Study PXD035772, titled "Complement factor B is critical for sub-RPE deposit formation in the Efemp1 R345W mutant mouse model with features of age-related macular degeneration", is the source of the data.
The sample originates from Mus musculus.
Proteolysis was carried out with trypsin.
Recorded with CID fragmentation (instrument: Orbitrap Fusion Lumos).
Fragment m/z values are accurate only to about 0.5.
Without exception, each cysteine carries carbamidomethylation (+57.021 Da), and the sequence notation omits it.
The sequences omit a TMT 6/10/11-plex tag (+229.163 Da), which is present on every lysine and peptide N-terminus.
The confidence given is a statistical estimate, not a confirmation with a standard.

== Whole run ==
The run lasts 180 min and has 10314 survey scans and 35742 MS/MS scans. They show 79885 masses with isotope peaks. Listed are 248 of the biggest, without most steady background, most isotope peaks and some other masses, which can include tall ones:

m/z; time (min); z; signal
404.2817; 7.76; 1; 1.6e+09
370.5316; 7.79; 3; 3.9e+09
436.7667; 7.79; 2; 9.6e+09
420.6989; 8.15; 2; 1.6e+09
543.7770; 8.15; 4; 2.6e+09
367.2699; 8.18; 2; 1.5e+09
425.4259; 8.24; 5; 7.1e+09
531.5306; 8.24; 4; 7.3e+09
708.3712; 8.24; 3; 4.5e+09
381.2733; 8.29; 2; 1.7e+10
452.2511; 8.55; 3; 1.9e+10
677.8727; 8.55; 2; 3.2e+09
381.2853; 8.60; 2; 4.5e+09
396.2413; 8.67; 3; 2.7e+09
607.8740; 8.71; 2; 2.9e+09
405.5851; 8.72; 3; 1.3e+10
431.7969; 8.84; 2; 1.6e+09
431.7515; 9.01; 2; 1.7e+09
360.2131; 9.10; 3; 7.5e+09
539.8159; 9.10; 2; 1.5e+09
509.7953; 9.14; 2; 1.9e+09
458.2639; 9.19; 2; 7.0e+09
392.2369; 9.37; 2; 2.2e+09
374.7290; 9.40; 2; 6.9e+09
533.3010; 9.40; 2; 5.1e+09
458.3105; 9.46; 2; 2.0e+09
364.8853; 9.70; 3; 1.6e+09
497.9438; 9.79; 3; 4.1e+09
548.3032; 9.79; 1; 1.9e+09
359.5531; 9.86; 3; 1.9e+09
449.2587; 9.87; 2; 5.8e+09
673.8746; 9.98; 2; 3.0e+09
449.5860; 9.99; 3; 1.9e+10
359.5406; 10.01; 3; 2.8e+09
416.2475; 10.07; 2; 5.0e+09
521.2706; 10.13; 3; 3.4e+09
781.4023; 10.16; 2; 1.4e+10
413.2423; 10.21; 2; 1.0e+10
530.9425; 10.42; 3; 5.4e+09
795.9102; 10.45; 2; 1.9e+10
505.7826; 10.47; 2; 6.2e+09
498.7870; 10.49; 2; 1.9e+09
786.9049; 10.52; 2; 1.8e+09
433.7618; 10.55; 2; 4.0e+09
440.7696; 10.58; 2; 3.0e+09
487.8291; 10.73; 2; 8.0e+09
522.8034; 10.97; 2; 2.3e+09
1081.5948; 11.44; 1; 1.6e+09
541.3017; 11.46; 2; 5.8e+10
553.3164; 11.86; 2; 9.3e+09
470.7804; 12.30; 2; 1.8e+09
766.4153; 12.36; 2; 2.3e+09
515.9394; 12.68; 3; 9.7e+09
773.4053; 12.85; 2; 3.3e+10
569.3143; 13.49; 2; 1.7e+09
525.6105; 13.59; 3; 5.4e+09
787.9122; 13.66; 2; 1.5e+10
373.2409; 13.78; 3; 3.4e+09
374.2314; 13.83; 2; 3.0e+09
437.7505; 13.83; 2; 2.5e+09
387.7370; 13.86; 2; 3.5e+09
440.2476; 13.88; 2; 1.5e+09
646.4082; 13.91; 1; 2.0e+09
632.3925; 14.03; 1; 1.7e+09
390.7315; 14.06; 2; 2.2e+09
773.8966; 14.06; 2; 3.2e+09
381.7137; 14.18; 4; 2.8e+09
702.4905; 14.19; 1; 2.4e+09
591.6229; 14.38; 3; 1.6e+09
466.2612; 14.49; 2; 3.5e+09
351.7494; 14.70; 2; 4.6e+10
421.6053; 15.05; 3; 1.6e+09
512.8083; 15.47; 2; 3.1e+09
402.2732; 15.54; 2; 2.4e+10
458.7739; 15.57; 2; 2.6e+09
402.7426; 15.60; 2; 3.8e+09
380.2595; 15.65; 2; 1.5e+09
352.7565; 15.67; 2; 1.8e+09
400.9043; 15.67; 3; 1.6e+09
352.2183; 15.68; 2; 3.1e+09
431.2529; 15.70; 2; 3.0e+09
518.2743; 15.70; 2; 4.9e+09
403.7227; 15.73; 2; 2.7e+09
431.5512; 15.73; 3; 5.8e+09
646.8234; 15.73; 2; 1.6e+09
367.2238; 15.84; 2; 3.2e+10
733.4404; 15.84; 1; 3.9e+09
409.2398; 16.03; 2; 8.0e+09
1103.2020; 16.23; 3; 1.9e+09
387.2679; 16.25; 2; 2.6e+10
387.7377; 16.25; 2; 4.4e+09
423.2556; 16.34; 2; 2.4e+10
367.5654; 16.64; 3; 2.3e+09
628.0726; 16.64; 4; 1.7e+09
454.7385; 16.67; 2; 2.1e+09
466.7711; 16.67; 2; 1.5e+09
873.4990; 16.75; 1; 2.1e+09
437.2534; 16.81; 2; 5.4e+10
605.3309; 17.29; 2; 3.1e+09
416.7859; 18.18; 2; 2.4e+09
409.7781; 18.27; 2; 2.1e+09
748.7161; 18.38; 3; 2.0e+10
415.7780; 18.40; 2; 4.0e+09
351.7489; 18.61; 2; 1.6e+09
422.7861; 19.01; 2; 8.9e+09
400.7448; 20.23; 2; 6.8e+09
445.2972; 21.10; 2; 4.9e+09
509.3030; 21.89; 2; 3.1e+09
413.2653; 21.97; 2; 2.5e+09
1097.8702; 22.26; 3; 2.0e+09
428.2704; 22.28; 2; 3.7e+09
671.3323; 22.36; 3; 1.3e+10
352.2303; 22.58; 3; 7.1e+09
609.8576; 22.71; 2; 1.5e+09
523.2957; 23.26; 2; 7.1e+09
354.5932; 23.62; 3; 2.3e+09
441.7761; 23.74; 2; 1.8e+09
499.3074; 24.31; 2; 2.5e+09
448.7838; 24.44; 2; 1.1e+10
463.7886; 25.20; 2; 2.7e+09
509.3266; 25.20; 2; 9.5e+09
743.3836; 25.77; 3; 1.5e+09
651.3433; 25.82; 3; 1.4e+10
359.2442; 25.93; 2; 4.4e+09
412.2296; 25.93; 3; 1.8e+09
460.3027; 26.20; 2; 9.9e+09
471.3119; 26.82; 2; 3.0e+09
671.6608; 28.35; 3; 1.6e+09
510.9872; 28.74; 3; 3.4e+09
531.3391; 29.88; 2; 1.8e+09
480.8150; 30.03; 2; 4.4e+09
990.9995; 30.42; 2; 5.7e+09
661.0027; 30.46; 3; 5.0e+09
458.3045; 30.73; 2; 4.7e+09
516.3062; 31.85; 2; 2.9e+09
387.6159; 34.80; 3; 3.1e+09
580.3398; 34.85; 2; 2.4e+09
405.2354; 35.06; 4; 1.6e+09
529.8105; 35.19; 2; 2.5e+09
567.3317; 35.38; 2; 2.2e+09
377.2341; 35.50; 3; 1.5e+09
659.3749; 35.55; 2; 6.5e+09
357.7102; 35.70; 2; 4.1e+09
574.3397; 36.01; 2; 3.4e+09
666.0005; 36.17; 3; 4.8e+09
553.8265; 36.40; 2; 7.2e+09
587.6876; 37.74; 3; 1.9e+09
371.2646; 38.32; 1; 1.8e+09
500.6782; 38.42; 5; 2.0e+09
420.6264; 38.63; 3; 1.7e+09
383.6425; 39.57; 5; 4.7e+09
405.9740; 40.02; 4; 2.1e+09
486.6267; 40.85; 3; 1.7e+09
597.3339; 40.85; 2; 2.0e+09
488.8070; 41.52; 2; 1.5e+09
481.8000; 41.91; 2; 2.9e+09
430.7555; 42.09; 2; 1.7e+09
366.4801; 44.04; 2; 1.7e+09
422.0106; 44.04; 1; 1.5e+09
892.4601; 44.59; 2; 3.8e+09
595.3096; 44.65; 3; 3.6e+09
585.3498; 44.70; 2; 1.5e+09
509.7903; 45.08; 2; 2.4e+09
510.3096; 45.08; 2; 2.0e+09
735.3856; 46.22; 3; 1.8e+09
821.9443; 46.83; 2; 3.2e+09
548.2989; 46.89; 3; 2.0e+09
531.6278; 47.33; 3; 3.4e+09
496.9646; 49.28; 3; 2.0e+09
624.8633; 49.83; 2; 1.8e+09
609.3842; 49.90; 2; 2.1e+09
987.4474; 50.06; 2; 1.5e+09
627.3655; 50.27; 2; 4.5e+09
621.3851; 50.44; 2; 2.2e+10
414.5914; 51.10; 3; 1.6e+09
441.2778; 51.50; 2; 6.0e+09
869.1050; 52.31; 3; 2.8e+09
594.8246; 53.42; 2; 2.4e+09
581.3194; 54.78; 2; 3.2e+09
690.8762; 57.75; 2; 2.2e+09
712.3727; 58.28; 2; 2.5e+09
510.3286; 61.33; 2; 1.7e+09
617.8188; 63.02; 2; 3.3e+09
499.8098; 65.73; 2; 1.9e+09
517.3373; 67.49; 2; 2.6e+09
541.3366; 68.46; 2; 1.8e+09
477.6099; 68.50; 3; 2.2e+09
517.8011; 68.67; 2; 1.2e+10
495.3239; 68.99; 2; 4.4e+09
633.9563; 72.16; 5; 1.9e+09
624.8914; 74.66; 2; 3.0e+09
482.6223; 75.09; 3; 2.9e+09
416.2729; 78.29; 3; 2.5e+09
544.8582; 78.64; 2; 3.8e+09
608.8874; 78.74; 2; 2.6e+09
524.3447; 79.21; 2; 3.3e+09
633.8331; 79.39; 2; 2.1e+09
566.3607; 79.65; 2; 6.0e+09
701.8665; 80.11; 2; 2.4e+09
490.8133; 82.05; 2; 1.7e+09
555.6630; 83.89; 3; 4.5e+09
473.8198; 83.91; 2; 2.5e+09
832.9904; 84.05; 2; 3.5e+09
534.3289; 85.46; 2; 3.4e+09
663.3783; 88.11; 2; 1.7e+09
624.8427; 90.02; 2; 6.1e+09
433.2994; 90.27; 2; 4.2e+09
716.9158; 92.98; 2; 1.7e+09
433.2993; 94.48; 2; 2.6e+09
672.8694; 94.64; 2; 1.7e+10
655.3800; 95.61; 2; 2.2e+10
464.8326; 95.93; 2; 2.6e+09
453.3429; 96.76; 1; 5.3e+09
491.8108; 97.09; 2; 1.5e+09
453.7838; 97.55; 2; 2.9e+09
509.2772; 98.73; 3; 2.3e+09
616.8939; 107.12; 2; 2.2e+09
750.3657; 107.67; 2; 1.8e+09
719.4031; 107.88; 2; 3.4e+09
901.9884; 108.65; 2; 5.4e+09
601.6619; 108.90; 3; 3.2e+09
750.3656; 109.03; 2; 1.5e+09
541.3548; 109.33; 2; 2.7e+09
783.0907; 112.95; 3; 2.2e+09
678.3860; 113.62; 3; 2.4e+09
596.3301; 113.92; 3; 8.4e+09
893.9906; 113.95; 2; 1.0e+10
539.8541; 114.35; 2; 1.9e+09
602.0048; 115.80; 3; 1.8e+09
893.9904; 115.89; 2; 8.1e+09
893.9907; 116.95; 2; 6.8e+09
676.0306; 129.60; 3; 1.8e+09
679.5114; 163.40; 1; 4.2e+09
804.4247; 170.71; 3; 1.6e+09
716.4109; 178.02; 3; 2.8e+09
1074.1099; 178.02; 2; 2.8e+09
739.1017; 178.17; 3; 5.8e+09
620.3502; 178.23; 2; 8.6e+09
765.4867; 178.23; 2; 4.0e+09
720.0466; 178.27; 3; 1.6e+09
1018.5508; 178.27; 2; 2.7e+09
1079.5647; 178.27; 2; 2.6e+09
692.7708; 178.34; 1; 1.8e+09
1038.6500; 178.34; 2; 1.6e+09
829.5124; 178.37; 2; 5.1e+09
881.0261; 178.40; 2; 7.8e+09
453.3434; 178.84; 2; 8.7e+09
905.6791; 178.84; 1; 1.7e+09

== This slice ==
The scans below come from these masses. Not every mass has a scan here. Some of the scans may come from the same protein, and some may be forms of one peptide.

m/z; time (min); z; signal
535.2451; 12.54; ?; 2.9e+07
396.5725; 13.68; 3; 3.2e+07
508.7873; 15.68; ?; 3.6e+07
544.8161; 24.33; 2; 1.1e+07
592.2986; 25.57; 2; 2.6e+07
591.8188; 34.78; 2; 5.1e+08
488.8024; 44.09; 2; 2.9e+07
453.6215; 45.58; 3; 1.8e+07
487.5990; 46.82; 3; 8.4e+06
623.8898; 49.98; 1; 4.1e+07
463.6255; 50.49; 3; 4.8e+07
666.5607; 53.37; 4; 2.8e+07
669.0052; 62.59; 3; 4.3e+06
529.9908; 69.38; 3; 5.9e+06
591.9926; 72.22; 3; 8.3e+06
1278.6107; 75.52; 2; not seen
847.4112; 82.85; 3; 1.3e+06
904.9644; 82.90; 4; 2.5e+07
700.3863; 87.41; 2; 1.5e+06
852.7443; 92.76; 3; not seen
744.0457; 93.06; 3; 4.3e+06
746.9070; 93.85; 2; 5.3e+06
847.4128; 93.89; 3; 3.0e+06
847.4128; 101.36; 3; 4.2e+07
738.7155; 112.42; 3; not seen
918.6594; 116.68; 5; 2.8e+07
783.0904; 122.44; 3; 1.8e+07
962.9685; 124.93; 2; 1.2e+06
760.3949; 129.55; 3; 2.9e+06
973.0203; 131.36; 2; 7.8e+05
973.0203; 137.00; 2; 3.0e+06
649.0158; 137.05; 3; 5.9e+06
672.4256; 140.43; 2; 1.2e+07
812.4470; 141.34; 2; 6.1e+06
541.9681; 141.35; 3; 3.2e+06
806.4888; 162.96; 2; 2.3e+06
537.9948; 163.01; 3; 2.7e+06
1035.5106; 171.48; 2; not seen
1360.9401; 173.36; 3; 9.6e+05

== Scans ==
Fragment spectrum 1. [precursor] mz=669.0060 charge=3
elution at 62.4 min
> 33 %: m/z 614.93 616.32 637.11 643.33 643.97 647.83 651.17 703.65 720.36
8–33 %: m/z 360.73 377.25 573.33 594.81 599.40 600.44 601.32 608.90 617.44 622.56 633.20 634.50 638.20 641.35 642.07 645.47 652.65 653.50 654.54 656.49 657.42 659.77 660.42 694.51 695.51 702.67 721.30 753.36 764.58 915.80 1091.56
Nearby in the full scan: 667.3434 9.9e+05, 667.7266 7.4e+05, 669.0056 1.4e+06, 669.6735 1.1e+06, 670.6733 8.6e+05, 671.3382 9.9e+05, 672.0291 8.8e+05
Explained peaks: b4 720.36; y11++ 643.33; y5 616.32; b3 573.33; y10++ 594.81; y6 753.36; y5 13C 617.44; b10++ 695.51; b4 13C 721.30; y6++ 377.25; y11-H2O++ 634.50; y9 1091.56
Top hit: DEVM[Oxidation]PPPLQHPQTDR
Estimated probability: 99%
Other contenders: nothing close
From: Striatin-interacting protein 1 (Strip1, Q8C079)

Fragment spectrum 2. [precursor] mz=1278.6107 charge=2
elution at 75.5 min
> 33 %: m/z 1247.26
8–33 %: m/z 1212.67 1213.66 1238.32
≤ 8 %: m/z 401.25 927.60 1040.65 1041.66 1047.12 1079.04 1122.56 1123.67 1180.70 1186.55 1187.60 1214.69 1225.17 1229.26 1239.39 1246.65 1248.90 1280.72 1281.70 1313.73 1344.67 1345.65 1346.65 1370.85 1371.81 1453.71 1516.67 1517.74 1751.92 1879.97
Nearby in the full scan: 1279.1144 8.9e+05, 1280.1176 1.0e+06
Explained peaks: b11 1212.67; b11 13C 1213.66; y13 1344.67; b9 1040.65; b12 1313.73; b9 13C 1041.66; b2 401.25
Top hit: GNP[Oxidation]GPTGTIGDTGPP[Oxidation]GLQGM[Oxidation]P[Oxidation]GER
Estimated probability: 25%
Other contenders: GNP[Oxidation]GPTGTIGDTGP[Oxidation]P[Oxidation]GLQGMP[Oxidation]GER (confidence 5%)
Too few site-determining ions to place the modification firmly.
From: Collagen alpha-2(V) chain (Col5a2, Q3U962), if the peptide is right

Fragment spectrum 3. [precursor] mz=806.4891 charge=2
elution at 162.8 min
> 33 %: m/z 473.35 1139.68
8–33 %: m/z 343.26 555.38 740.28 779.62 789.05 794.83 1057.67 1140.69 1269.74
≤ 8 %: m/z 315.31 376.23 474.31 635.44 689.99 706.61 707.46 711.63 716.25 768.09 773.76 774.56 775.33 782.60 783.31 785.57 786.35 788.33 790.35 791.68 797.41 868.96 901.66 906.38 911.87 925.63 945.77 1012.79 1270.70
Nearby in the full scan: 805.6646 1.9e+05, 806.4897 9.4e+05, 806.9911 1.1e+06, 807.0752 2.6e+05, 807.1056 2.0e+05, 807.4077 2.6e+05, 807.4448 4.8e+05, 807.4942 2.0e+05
Explained peaks: b9 1139.68; y2 473.35; y10 1269.74; b3 555.38; b9 13C 1140.69; b1 343.26; y8 1057.67; y1 376.23; y2 13C 474.31; y5-NH3 785.57; y10++ 635.44; y6 901.66; p-H2O++ 797.41; a1 315.31; y10 13C 1270.70; a6 782.60
Top hit: IPDGVVTLDPK
Estimated probability: 99%
Other contenders: nothing close
From: Calsyntenin-1 (Clstn1, Q9EPL2)

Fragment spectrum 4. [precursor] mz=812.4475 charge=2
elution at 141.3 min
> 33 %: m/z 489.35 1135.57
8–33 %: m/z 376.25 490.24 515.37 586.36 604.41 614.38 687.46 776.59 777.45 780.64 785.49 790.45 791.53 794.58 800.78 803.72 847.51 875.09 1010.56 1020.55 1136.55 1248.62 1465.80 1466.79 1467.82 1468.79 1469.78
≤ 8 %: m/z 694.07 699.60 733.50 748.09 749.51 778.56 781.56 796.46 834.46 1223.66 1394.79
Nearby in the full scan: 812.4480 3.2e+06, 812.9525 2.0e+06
Explained peaks: b9 1135.57; y2 489.35; y6 1010.56; p-H2O++ 803.72; y5 847.51; b9 13C 1136.55; y1 376.25; b6 777.45; b5 614.38; y3-H2O or a5 586.36; b10 1248.62; y3 604.41; y4 790.45; b8 1020.55; b4 515.37; y2 13C 490.24; y9 1223.66; b6 13C 778.56; a6 749.51; b7 834.46
Top hit: GNGGVYGWDLK
Estimated probability: 99%
Other contenders: nothing close
From: Dolichol-phosphate mannosyltransferase subunit 1 (Dpm1, O70152)

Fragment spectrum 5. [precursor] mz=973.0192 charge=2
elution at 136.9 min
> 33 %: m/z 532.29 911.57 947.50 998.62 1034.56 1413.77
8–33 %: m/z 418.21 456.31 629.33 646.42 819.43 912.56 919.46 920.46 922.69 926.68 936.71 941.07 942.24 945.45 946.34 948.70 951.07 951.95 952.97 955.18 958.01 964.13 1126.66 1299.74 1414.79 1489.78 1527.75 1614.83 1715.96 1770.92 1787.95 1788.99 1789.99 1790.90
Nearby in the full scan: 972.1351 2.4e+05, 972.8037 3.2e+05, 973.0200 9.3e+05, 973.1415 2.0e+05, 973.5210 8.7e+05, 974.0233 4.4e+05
Explained peaks: y13 1413.77; y10 998.62; y9 911.57; b3 532.29; b6 947.50; b7 1034.56; b12 1489.78; y13 13C 1414.79; p-H2O++ 964.13; y12-NH3 1299.74; y15 1614.83; b5 819.43; y14 1527.75; y4 456.31; b15 1770.92; y9 13C 912.56; a6 919.46; y11 1126.66; b2 418.21; b4 629.33
Top hit: TSNPW[Trp->Kynurenin]QSPSGTLPALR
Estimated probability: 90%
Other contenders: nothing close
From: Metaxin-1 (Mtx1, P47802)

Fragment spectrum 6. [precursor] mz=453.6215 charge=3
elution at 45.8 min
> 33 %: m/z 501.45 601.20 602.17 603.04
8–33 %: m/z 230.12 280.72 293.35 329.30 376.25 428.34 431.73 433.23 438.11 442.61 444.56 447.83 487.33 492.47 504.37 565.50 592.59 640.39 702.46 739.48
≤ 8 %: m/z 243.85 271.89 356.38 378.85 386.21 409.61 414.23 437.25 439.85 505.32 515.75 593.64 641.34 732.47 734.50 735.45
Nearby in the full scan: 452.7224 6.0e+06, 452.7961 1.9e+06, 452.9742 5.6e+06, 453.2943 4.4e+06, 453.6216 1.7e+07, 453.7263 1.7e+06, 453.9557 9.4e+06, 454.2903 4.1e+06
Explained peaks: b4++ or b1 329.30; y2 504.37; y1 376.25; b4-NH3 640.39; b6++ 428.34; y4 702.46; y6++ or y2-NH3 487.33; b7++ 492.47; p-H2O+++ 447.83; y2 13C 505.32; b5++ 378.85; b3++ 271.89; b2 386.21; y7++ 515.75; b4-NH3 13C 641.34
Top hit: VGRDVVQK
Estimated probability: 99%
Other contenders: nothing close
From: Myosin-11 (Myh11, O08638)

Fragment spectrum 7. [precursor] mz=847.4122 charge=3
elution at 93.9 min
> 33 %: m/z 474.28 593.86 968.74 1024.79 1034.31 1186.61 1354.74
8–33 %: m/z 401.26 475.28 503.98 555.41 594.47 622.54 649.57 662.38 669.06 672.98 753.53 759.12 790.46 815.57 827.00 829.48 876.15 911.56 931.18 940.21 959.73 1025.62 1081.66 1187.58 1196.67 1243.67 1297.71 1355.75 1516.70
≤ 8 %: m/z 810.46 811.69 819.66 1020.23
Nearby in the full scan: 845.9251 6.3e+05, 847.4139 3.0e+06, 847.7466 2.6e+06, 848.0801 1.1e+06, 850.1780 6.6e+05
Explained peaks: y4 474.28; b20++ 1034.31; y11++ 593.86; b19++ 968.74; b9 or b20-H2O++ 1024.79; y11 1186.61; b13 1354.74; y6 662.38; b13-H2O++ 669.06; b2 401.26; y12++ 622.54; b12 1297.71; b12++ 649.57; y7 790.46; b19-H2O++ 959.73; b18++ 940.21; y12 1243.67; b13 13C 1355.75; y11 13C 1187.58; b18-H2O++ 931.18; y15++ 759.12; b17++ 876.15; y4 13C 475.28; y16++ 815.57; b8 911.56; b11 1196.67; b10 1081.66; y13++ 672.98; y15 1516.70; b4 555.41; b6 753.53; b16++ 819.66; b7 810.46
Top hit: GNPGPTGTIGDTGP[Oxidation]P[Oxidation]GLQGMP[Oxidation]GER
Estimated probability: 70%
Other contenders: nothing close
From: Collagen alpha-2(V) chain (Col5a2, Q3U962), if the peptide is right

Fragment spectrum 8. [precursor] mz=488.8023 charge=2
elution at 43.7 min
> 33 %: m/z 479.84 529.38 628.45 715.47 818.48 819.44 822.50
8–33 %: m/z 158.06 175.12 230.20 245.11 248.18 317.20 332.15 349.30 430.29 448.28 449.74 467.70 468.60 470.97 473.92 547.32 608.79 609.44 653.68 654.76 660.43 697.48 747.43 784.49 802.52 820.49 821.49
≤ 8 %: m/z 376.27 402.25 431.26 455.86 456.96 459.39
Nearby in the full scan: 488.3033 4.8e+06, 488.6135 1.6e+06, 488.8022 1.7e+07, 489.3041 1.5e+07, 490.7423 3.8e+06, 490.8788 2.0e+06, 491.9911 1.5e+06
Explained peaks: p-H2O++ 479.84; b4 628.45; b3 529.38; b5 715.47; b2 430.29; y6 660.43; b6-H2O 784.49; b6 802.52; y5 547.32; y1 175.12; b1 317.20; y4 448.28; y3-NH3 332.15; b5-H2O 697.48; y3 349.30; y2-NH3 245.11; y1-NH3 158.06; a2 402.25
Top hit: SLVVSSR
Estimated probability: 99%
Other contenders: nothing close
From: Coenzyme Q-binding protein COQ10 homolog B, mitochondrial (Coq10a, E9Q3H6)

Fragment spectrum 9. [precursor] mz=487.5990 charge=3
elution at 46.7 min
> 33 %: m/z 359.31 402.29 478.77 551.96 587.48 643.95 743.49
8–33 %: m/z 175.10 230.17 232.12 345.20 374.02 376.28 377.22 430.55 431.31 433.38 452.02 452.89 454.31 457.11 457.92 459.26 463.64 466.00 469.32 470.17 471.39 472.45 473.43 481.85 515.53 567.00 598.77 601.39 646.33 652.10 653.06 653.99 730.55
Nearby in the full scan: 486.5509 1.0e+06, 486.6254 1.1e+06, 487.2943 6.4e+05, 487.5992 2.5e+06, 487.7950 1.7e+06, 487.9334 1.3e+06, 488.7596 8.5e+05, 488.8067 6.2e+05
Explained peaks: b9++ 587.48; b8++ 551.96; b6++ 402.29; b10++ 643.95; y3 359.31; y7++ 430.55; y1 175.10; p-H2O+++ 481.85; b5++ 345.20
Top hit: GNNSSNIWALR
Estimated probability: 90%
Other contenders: nothing close
From: Beta-adducin (Add2, Q9QYB8)

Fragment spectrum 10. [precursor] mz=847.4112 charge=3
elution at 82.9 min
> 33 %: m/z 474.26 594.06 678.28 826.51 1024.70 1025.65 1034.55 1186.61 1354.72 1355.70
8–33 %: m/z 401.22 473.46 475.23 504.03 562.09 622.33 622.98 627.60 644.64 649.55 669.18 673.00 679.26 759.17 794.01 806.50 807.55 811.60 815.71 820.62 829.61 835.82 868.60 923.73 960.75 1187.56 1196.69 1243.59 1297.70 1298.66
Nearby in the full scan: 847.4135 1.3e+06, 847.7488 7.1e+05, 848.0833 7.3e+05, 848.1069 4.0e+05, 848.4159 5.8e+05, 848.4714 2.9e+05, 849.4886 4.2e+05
Explained peaks: y11++ 594.06; y4 474.26; y6 678.28; b9 1024.70; b13 1354.72; b13 13C 1355.70; y11 1186.61; b2 401.22; b19++ 960.75; y7 or y16-H2O++ 806.50; y11 13C 1187.56; y4 13C 475.23; y15++ 759.17; y12++ 622.33; b12 1297.70; b12++ 649.55; b12 13C 1298.66; y16++ 815.71; y6 13C 679.26; b16++ 811.60; y13++ 673.00; y12 1243.59; b11 1196.69
Top hit: GNPGPTGTIGDTGPP[Oxidation]GLQGM[Oxidation]P[Oxidation]GER
Estimated probability: 35%
Other contenders: nothing close
From: Collagen alpha-2(V) chain (Col5a2, Q3U962), if the peptide is right

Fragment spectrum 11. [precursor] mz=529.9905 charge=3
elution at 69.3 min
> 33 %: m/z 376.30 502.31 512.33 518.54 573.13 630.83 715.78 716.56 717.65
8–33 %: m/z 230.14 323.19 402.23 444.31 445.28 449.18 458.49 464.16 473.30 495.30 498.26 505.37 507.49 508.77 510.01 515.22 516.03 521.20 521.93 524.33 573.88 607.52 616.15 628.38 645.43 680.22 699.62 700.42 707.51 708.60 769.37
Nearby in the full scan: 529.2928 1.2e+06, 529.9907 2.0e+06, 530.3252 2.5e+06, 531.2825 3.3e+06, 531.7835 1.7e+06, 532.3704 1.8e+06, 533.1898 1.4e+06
Explained peaks: y1 376.30; y4 716.56; y9++ 573.13; y4 13C 717.65; y10++ 630.83; p-H2O+++ 524.33; b2 444.31; y8++ 508.77; b2 13C 445.28; y3-NH3 628.38; b5 700.42; y3 645.43
Top hit: VDQGAATALRK
Estimated probability: 99%
Other contenders: nothing close
From: Golgin subfamily A member 5 (Golga5, Q9QYE6)

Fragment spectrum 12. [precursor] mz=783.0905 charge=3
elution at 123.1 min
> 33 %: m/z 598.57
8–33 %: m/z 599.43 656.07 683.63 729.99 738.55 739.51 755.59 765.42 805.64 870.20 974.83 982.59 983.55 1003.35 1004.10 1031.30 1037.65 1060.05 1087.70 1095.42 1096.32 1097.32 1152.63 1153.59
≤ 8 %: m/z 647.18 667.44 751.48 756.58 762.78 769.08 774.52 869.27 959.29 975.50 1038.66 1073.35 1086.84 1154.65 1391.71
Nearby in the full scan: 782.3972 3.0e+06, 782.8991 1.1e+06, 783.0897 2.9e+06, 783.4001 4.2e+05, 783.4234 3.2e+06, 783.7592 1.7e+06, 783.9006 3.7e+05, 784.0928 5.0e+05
Explained peaks: y12++ 598.57; b10 1152.63; y21++ 1003.35; b10 13C 1153.59; y13++ 656.07; y10 982.59; b6 738.55; b12++ 683.63; y20++ 974.83; b6 13C 739.51; y16++ 805.64; y10 13C 983.55; b9 1037.65; b5 667.44; b9 13C 1038.66
Top hit: LGPLGAP[Oxidation]GEDGRP[Oxidation]GPP[Oxidation]GSIGIR
Estimated probability: 35%
Other contenders: nothing close
From: Collagen alpha-2(V) chain (Col5a2, Q3U962), if the peptide is right

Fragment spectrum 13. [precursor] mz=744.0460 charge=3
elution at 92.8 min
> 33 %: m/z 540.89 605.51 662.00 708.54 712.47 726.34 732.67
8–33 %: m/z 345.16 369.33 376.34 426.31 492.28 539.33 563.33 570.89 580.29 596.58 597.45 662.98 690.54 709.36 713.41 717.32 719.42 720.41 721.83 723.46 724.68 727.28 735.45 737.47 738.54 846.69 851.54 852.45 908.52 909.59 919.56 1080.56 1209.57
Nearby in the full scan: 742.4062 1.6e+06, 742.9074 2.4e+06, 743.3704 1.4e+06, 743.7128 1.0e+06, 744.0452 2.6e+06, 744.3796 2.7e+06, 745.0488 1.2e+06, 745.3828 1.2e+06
Explained peaks: b9++ 605.51; b8++ 540.89; b10++ 662.00; y4 737.47; b11++ 690.54; y6 908.52; y4-H2O 719.42; y4++ 369.33; y1 376.34; y6 13C 909.59; b9 1209.57; b8 1080.56; y5 851.54; y2 539.33; y4 13C 738.54; b14++ 846.69; y5++ 426.31
Top hit: M[Oxidation]TNGAM[Oxidation]NVEIGNPTYK
Estimated probability: 99%
Other contenders: nothing close
From: Prolow-density lipoprotein receptor-related protein 1 (Lrp1, Q91ZX7)

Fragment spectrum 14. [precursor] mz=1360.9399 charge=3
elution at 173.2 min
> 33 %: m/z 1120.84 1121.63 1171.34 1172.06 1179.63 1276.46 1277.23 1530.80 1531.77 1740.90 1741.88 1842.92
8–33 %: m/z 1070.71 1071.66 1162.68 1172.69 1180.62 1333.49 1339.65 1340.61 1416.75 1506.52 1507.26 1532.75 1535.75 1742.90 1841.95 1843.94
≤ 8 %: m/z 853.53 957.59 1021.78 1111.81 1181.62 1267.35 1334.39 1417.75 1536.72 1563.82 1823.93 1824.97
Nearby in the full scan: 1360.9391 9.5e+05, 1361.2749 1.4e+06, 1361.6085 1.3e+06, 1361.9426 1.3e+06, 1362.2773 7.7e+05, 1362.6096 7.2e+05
Explained peaks: y22++ 1171.34; y21++ 1120.84; y24++ 1276.46; b13 13C 1741.88; b11 1530.80; b13 1740.90; b11 13C 1531.77; b32-H2O++ 1842.92; y12 1179.63; b14 1841.95; y12 13C 1180.62; y13 1339.65; y13 13C 1340.61; b7 1070.71; y25++ 1333.49; y28++ 1506.52; b7 13C 1071.66; y15 1535.75; y15 13C 1536.72; b6 957.59; y19++ 1021.78; b14-H2O 1823.93; y9 853.53; y24-H2O++ 1267.35
Top hit: IECPEVLNCAN[Deamidated]PITPTGECCPVCPQTGGGDTSFGR
Estimated probability: 45%
Other contenders: IECPEVLN[Deamidated]CANPITPTGECCPVCPQTGGGDTSFGR (confidence 35%)
Too few site-determining ions to place the modification firmly.
From: Collagen alpha-2(V) chain (Col5a2, Q3U962), if the peptide is right

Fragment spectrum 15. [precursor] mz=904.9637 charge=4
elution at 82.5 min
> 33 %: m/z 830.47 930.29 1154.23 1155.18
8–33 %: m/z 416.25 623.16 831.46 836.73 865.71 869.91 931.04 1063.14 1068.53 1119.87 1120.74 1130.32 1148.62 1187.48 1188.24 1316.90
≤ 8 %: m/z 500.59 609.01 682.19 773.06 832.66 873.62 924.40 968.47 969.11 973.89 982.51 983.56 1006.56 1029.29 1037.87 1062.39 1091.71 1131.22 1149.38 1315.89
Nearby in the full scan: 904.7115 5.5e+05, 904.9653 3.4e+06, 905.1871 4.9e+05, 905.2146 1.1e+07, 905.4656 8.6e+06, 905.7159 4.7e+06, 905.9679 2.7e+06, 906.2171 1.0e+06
Explained peaks: y27+++ 930.29; b6 830.47; y25++ 1187.48; b8++ 623.16; b32+++ 1148.62; b19++ 1119.87; b6 13C 831.46; y24++ 1130.32; b12++ 836.73; b2 416.25; y10-NH3 982.51; y21++ 973.89; y22++ 1037.87
Top hit: GEP[Oxidation]GEDGKP[Oxidation]GEQGPQGLGGPP[Oxidation]GLP[Oxidation]GSAGLP[Oxidation]GRR
Estimated probability: 30%
Other contenders: nothing close
From: Collagen alpha-2(VIII) chain (Col8a2, P25318), if the peptide is right

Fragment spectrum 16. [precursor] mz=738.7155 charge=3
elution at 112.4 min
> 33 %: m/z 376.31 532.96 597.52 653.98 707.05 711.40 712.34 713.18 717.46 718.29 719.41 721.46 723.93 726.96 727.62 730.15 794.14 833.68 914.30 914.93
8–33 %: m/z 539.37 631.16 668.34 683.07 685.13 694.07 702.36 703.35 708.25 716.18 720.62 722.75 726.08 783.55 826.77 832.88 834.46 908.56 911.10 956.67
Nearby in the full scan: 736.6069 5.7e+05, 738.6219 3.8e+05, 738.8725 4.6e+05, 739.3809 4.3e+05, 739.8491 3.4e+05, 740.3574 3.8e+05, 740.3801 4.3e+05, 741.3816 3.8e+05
Compared with scan 13, the neutral mass is about 15.99 Da lighter. The peaks in common include scan 13's y1, y2 and y6. Shifted by that mass, divided by the ion's charge: that scan's b8++ to 532.96, b9++ to 597.52, b10++ to 653.98.
Explained peaks: b9++ 597.52; b8++ 532.96; y1 376.31; b10++ 653.98; b5-NH3 703.35; y6 908.56; b4-H2O 631.16; b5-H2O 702.36; y2 539.37; y12++ 783.55
Top hit: M[Oxidation]TNGAMNVEIGNPTYK
Estimated probability: 65%
Other contenders: MTNGAM[Oxidation]NVEIGNPTYK (confidence 25%)
Too few site-determining ions to place the modification firmly.
From: Prolow-density lipoprotein receptor-related protein 1 (Lrp1, Q91ZX7)

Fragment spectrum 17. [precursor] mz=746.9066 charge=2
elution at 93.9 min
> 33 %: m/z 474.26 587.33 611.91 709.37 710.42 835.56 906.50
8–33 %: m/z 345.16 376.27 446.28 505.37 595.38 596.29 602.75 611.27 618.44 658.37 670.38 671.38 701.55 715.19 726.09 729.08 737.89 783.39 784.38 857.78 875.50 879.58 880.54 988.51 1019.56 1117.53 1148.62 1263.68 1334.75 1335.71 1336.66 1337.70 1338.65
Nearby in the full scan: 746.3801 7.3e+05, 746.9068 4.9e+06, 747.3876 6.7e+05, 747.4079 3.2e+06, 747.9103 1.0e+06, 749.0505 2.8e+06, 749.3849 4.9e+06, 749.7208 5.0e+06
Explained peaks: y6 906.50; b2 474.26; y5 835.56; b3 587.33; b8 1117.53; b4 658.37; y7 1019.56; y1 376.27; p-H2O++ 737.89; b1 345.16; b7 988.51; y8 1148.62; b6 875.50; y2 505.37; y3 618.44; a2 446.28
Top hit: DEIAGCIEK
Estimated probability: 99%
Other contenders: nothing close
From: 26S proteasome non-ATPase regulatory subunit 8 (Psmd8, Q9CX56)

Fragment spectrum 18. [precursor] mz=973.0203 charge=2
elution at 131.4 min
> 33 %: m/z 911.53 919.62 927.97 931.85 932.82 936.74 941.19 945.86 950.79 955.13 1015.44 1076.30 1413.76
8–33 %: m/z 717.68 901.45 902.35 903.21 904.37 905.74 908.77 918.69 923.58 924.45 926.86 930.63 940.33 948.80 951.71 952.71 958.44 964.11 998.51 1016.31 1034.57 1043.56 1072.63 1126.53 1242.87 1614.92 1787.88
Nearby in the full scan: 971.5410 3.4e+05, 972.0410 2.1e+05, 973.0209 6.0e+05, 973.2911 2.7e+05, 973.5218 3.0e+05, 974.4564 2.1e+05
Explained peaks: y13 1413.76; y9 911.53; b7 1034.57; y10 998.51; b6-NH3 930.63; y11 1126.53; p-H2O++ 964.11; y15 1614.92
Top hit: TSNPW[Trp->Kynurenin]QSPSGTLPALR
Estimated probability: 40%
Other contenders: nothing close
From: Metaxin-1 (Mtx1, P47802), if the peptide is right

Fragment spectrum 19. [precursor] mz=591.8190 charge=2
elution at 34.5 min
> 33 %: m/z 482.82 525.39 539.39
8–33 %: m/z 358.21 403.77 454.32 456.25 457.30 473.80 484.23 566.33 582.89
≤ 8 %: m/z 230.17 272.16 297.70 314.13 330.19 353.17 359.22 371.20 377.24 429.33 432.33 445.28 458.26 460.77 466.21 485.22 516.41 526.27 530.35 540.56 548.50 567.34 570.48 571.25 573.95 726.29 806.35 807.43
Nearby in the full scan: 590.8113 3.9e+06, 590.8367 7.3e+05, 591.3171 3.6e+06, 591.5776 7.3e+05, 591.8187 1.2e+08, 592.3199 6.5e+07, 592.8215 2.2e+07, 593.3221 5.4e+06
Explained peaks: b8++ 539.39; b7++ 482.82; b2 457.30; a3 566.33; p-H2O++ 582.89; b5++ 403.77; b6++ 454.32; b1 358.21; b5 806.35; y6-H2O 571.25; a2 429.33; a1 330.19; b2 13C 458.26
Top hit: QVHPDTGIS
Estimated probability: 99%
Other contenders: nothing close
From: H2B.U histone 2 (H2bu2, Q9D2U9) (or a close relative)

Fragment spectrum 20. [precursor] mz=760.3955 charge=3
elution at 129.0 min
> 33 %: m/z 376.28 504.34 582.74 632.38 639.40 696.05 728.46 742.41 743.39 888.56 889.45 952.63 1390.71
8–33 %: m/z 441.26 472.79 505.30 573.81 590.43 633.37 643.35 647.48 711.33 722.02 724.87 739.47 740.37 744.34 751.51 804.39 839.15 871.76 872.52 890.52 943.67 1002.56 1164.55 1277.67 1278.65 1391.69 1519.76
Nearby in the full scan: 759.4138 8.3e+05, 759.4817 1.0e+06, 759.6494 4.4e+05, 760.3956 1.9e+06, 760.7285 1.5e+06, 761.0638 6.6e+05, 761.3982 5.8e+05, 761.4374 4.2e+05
Explained peaks: b11++ 639.40; y2 504.34; b12++ 696.05; y5 889.45; b16++ 952.63; y1 376.28; b15++ 888.56; y3 632.38; y4-H2O 742.41; b10++ 582.74; b12 1390.71; b11 1277.67; b6 804.39; b10 1164.55; b3-H3PO4 441.26; y5-NH3 872.52; b12 13C 1391.69; b8-H2O++ 472.79; b13-H3PO4++ 711.33; y5 13C 890.52; b11-H3PO4++ 590.43; y2 13C 505.30; y3 13C 633.37; b13 1519.76; b10-H2O++ 573.81; y6 1002.56; b13-H2O++ 751.51; b16-H2O++ 943.67; b11 13C 1278.65
Top hit: AAS[Phospho]PPASASDLIEQQQK
Estimated probability: 95%
Other contenders: nothing close
From: Striatin-interacting protein 1 (Strip1, Q8C079)

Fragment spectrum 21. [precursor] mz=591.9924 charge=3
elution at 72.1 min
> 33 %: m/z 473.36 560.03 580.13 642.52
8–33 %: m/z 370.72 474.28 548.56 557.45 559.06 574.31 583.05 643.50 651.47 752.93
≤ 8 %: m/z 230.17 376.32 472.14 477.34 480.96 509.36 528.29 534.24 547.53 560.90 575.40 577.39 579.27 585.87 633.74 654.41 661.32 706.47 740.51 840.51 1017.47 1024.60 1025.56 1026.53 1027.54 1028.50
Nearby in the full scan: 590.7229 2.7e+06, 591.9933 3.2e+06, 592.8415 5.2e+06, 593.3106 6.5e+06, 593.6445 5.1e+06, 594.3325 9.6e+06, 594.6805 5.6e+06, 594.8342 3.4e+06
Explained peaks: b10-H2O++ 642.52; y2 473.36; b8++ 557.45; y3 574.31; y2 13C 474.28; b10++ 651.47; b8-H2O++ 548.56; y3 13C 575.40; b4 654.41; y1 376.32; y4 661.32; a5 740.51
Top hit: VEPVNTDESTPK
Estimated probability: 90%
Other contenders: nothing close
From: ADP-ribosylation factor-like protein 13B (Arl13b, Q640N2)

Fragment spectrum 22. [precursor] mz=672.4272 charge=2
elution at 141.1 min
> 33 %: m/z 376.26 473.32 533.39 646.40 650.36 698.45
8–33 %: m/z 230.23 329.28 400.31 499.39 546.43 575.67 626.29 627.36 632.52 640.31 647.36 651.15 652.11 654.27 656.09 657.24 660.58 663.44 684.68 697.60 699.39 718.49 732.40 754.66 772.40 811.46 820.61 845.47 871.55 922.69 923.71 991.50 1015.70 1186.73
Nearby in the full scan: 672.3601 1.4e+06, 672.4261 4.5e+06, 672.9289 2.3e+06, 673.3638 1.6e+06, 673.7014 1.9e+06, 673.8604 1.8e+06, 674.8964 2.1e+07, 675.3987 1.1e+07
Explained peaks: nothing assigned
Top hit: no peptide assigned

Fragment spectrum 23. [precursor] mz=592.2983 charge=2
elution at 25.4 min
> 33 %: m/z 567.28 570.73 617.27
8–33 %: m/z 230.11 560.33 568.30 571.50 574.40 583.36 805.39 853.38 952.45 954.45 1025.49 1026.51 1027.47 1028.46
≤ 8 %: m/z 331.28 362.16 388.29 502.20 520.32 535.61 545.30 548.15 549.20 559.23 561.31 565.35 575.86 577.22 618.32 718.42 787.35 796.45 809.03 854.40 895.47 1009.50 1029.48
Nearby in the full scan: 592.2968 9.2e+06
Explained peaks: b5 617.27; y5 567.28; p-H2O++ 583.36; b7 805.39; y9 853.38; y5 13C 568.30; b8 952.45; b5 13C 618.32; b7-H2O 787.35; y3-NH3 362.16; b9 1009.50; b1 331.28; b4 502.20; b6 718.42; y8 796.45; y9 13C 854.40; b2 388.29
Top hit: TGGGDTSFGR
Estimated probability: 99%
Other contenders: nothing close
From: Collagen alpha-2(V) chain (Col5a2, Q3U962)

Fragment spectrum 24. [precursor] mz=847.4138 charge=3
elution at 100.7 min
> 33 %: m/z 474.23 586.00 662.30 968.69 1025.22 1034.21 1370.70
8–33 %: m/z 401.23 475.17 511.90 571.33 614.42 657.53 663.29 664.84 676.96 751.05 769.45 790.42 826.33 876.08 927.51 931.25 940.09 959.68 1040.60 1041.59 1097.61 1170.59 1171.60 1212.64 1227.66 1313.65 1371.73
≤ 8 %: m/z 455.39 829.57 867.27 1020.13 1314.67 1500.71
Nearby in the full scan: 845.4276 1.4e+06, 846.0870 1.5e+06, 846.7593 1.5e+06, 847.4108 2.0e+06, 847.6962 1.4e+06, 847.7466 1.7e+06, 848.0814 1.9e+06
Explained peaks: y4 474.23; b20++ 1034.21; b19++ 968.69; y11++ 586.00; b20-H2O++ 1025.22; y6 662.30; b13 1370.70; y11 1170.59; b13-H2O++ 676.96; b9 1040.60; b2 401.23; y12++ 614.42; b12 1313.65; b12++ 657.53; y7 790.42; y15++ 751.05; b18-H2O++ 931.25; b17++ 876.08; b19-H2O++ 959.68; b18++ 940.09; y11 13C 1171.60; y4 13C 475.17; b13 13C 1371.73; y12 1227.66; y13++ 664.84; b11 1212.64; b8 927.51; b6 769.45; y6 13C 663.29; b7 826.33; b9 13C 1041.59; b10 1097.61; b4 571.33; b12 13C 1314.67; y15 1500.71
Top hit: GNP[Oxidation]GPTGTIGDTGPP[Oxidation]GLQGMP[Oxidation]GER
Estimated probability: 65%
Other contenders: nothing close
From: Collagen alpha-2(V) chain (Col5a2, Q3U962), if the peptide is right

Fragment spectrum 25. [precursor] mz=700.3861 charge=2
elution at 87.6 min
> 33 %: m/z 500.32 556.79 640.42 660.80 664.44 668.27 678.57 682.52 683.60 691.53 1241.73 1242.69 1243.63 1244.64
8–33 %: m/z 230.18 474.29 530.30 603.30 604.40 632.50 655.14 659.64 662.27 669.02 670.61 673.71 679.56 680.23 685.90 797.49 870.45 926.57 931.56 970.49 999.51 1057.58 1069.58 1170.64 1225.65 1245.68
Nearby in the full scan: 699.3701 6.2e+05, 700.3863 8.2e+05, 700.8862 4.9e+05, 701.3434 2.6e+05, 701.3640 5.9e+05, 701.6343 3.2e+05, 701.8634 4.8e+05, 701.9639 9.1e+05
Explained peaks: p-H2O++ 691.53; y5 797.49; y7 1057.58; a4 632.50; b3 603.30; y6 926.57; b2 474.29
Top hit: LMEGSYNK
Estimated probability: 95%
Other contenders: nothing close
From: 26S proteasome non-ATPase regulatory subunit 8 (Psmd8, Q9CX56)

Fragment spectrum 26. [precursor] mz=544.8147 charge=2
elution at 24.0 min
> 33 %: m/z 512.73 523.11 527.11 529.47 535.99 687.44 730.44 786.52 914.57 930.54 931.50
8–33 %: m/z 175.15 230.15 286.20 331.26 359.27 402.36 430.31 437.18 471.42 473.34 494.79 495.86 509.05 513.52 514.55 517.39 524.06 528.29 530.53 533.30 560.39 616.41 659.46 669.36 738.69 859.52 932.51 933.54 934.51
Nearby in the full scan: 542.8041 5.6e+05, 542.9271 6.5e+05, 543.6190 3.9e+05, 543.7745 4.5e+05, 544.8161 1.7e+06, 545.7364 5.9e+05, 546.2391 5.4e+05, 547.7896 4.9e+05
Explained peaks: p-H2O++ 535.99; b6 786.52; b5 687.44; y7 730.44; b3 529.47; b7 914.57; b1 359.27; b2 430.31; y6 659.46; b4 616.41; b3 13C 530.53; y5 560.39; b5-H2O 669.36; y1 175.15; a1 331.26; y4 473.34; y2-NH3 286.20; y3 or a2 402.36
Top hit: EAVSAVQR
Estimated probability: 99%
Other contenders: nothing close
From: Serine dehydratase-like (Sdsl, Q8R238)

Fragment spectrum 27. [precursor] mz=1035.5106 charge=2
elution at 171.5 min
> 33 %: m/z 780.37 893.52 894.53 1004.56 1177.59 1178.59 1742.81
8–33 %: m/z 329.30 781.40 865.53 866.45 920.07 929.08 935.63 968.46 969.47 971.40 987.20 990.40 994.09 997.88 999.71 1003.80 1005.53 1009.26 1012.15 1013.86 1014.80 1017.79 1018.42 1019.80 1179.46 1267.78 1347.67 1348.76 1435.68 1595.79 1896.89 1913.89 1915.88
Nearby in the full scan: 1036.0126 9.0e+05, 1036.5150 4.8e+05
Explained peaks: y9 1177.59; b6 893.52; b6 13C 894.53; b5 780.37; b5 13C 781.40; a6 865.53; b7 990.40; y11 1347.67; b1 329.30
Top hit: VFCSGIPYLNQEEER
Estimated probability: 90%
Other contenders: nothing close
From: Poly(A)-specific ribonuclease PARN (Parn, Q8VDG3)

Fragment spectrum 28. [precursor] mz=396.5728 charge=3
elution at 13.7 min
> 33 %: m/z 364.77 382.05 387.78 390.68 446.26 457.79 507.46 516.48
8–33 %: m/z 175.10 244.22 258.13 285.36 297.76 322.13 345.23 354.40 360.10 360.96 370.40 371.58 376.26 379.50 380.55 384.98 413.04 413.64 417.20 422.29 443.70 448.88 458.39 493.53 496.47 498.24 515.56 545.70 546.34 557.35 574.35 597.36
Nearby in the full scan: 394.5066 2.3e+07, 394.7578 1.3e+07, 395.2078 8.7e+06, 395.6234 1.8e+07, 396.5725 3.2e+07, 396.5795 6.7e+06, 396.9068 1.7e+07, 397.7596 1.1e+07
Explained peaks: b7++ 507.46; b6++ 457.79; p-H2O+++ 390.68; y4 446.26; y1 175.10; b2-NH3 or b7-H2O++ 498.24; y3 345.23; b2++ 258.13; b3-NH3 597.36; b5++ 422.29; y5 574.35
Top hit: REVQTAVR
Estimated probability: 99%
Other contenders: nothing close
From: H2B.U histone 2 (H2bu2, Q9D2U9) (or a close relative)

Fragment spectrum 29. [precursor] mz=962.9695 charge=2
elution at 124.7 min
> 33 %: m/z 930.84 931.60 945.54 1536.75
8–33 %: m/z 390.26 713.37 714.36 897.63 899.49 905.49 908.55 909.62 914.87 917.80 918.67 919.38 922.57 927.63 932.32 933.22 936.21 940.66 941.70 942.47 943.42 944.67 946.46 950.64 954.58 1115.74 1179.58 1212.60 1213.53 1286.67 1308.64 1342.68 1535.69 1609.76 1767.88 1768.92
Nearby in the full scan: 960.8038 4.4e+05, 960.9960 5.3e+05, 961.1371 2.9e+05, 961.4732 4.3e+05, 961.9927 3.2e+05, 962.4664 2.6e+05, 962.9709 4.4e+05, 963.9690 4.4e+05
Explained peaks: b7 944.67; b5 713.37; y10 1212.60; y3 390.26; b12 1535.69
Top hit: SGPLEACYAELDQSR
Estimated probability: 60%
Other contenders: nothing close
From: Myotubularin-related protein 10 (Mtmr10, Q7TPM9), if the peptide is right

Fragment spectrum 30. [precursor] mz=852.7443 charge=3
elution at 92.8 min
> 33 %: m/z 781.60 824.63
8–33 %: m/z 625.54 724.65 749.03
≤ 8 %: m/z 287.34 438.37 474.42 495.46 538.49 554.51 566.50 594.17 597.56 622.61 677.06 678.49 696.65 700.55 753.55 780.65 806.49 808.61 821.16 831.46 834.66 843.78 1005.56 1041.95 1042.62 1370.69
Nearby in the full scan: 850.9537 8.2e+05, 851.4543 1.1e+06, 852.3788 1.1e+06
Explained peaks: b4-NH3 554.51; y11++ 594.17; b7-H2O 808.61; b13 1370.69
Top hit: GNP[Oxidation]GPTGTIGDTGPP[Oxidation]GLQGM[Oxidation]P[Oxidation]GER
Estimated probability: 25%
Other contenders: nothing close
From: Collagen alpha-2(V) chain (Col5a2, Q3U962), if the peptide is right

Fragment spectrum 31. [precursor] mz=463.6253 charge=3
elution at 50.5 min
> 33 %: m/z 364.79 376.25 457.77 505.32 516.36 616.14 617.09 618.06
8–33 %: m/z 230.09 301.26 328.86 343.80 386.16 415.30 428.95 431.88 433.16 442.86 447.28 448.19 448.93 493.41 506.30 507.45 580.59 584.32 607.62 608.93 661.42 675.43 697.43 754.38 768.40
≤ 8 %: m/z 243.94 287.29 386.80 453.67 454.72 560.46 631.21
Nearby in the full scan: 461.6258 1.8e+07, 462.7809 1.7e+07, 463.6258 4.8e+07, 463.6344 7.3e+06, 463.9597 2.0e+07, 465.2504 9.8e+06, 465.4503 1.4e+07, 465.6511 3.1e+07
Explained peaks: y2 505.32; p-H2O+++ 457.77; y1 376.25; y4 675.43; b1 or b5++ 386.16; b7++ 507.45; b6++ 442.86; b3-NH3 584.32; b4-NH3 697.43; y2 13C 506.30; y7-H2O++ 493.41; b3++ 301.26
Top hit: RQSLGIEK
Estimated probability: 85%
Other contenders: ATGVRGLEK (confidence 15%)
More than one peptide fits the precursor and some of the fragments.
From: Large ribosomal subunit protein mL44 (Mrpl44, Q9CY73)

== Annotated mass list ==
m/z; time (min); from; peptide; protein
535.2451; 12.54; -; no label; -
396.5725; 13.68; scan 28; REVQTAVR; H2bu2 (or a close relative)
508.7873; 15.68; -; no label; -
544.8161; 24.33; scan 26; EAVSAVQR; Sdsl
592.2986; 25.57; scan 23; TGGGDTSFGR; Col5a2
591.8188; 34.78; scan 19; QVHPDTGIS; H2bu2 (or a close relative)
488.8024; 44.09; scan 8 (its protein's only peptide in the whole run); SLVVSSR; Coq10a (rests on one peptide)
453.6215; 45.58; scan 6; VGRDVVQK; Myh11
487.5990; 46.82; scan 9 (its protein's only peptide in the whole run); GNNSSNIWALR; Add2 (rests on one peptide)
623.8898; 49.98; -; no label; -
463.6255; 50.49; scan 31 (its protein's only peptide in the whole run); RQSLGIEK; Mrpl44 (rests on one peptide)
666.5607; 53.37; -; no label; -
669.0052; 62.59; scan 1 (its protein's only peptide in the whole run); DEVM[Oxidation]PPPLQHPQTDR; Strip1 (rests on one peptide)
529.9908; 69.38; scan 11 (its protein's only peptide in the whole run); VDQGAATALRK; Golga5 (rests on one peptide)
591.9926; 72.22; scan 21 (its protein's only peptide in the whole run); VEPVNTDESTPK; Arl13b (rests on one peptide)
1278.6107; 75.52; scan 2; GNP[Oxidation]GPTGTIGDTGPP[Oxidation]GLQGM[Oxidation]P[Oxidation]GER (only a guess); Col5a2, if the peptide is right
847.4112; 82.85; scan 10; GNPGPTGTIGDTGPP[Oxidation]GLQGM[Oxidation]P[Oxidation]GER (only a guess); Col5a2, if the peptide is right
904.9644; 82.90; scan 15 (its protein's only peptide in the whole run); GEP[Oxidation]GEDGKP[Oxidation]GEQGPQGLGGPP[Oxidation]GLP[Oxidation]GSAGLP[Oxidation]GRR (only a guess); Col8a2, if the peptide is right (rests on one peptide)
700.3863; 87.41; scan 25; LMEGSYNK; Psmd8
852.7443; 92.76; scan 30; GNP[Oxidation]GPTGTIGDTGPP[Oxidation]GLQGM[Oxidation]P[Oxidation]GER (only a guess); Col5a2, if the peptide is right
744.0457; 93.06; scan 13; M[Oxidation]TNGAM[Oxidation]NVEIGNPTYK; Lrp1
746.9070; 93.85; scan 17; DEIAGCIEK; Psmd8
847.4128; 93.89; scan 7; GNPGPTGTIGDTGP[Oxidation]P[Oxidation]GLQGMP[Oxidation]GER (uncertain); Col5a2, if the peptide is right
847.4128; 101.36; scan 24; GNP[Oxidation]GPTGTIGDTGPP[Oxidation]GLQGMP[Oxidation]GER (uncertain); Col5a2, if the peptide is right
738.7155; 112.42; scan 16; M[Oxidation]TNGAMNVEIGNPTYK (site uncertain); Lrp1
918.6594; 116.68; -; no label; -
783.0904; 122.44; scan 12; LGPLGAP[Oxidation]GEDGRP[Oxidation]GPP[Oxidation]GSIGIR (only a guess); Col5a2, if the peptide is right
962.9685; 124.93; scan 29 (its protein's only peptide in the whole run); SGPLEACYAELDQSR (uncertain); Mtmr10, if the peptide is right (rests on one peptide)
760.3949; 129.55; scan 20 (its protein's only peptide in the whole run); AAS[Phospho]PPASASDLIEQQQK; Strip1 (rests on one peptide)
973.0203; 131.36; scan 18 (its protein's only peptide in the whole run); TSNPW[Trp->Kynurenin]QSPSGTLPALR (only a guess); Mtx1, if the peptide is right (rests on one peptide)
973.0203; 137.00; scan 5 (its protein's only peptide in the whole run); TSNPW[Trp->Kynurenin]QSPSGTLPALR; Mtx1 (rests on one peptide)
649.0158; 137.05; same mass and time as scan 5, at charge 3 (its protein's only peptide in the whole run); TSNPW[Trp->Kynurenin]QSPSGTLPALR; Mtx1 (rests on one peptide)
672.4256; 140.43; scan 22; no label; -
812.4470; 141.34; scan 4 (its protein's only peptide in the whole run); GNGGVYGWDLK; Dpm1 (rests on one peptide)
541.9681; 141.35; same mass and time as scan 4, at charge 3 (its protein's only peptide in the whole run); GNGGVYGWDLK; Dpm1 (rests on one peptide)
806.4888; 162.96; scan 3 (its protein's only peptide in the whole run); IPDGVVTLDPK; Clstn1 (rests on one peptide)
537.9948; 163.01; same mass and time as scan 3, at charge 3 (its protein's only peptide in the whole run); IPDGVVTLDPK; Clstn1 (rests on one peptide)
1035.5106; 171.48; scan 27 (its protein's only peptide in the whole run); VFCSGIPYLNQEEER; Parn (rests on one peptide)
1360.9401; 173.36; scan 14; IECPEVLNCAN[Deamidated]PITPTGECCPVCPQTGGGDTSFGR (only a guess); Col5a2, if the peptide is right

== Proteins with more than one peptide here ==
- Scans 1 and 20: 2 peptides of Striatin-interacting protein 1 (Strip1, Q8C079). These scans cover residues 333-349 and 401-415 of its 837 residues.
- Scans 17 and 25: 2 peptides of 26S proteasome non-ATPase regulatory subunit 8 (Psmd8, Q9CX56). These scans cover residues 239-246 and 272-280 of its 353 residues.
- Scans 19 and 28: 2 peptides of H2B.U histone 2 (H2bu2, Q9D2U9). These scans cover residues 48-56 and 93-100 of its 126 residues. Each could also come from a close relative.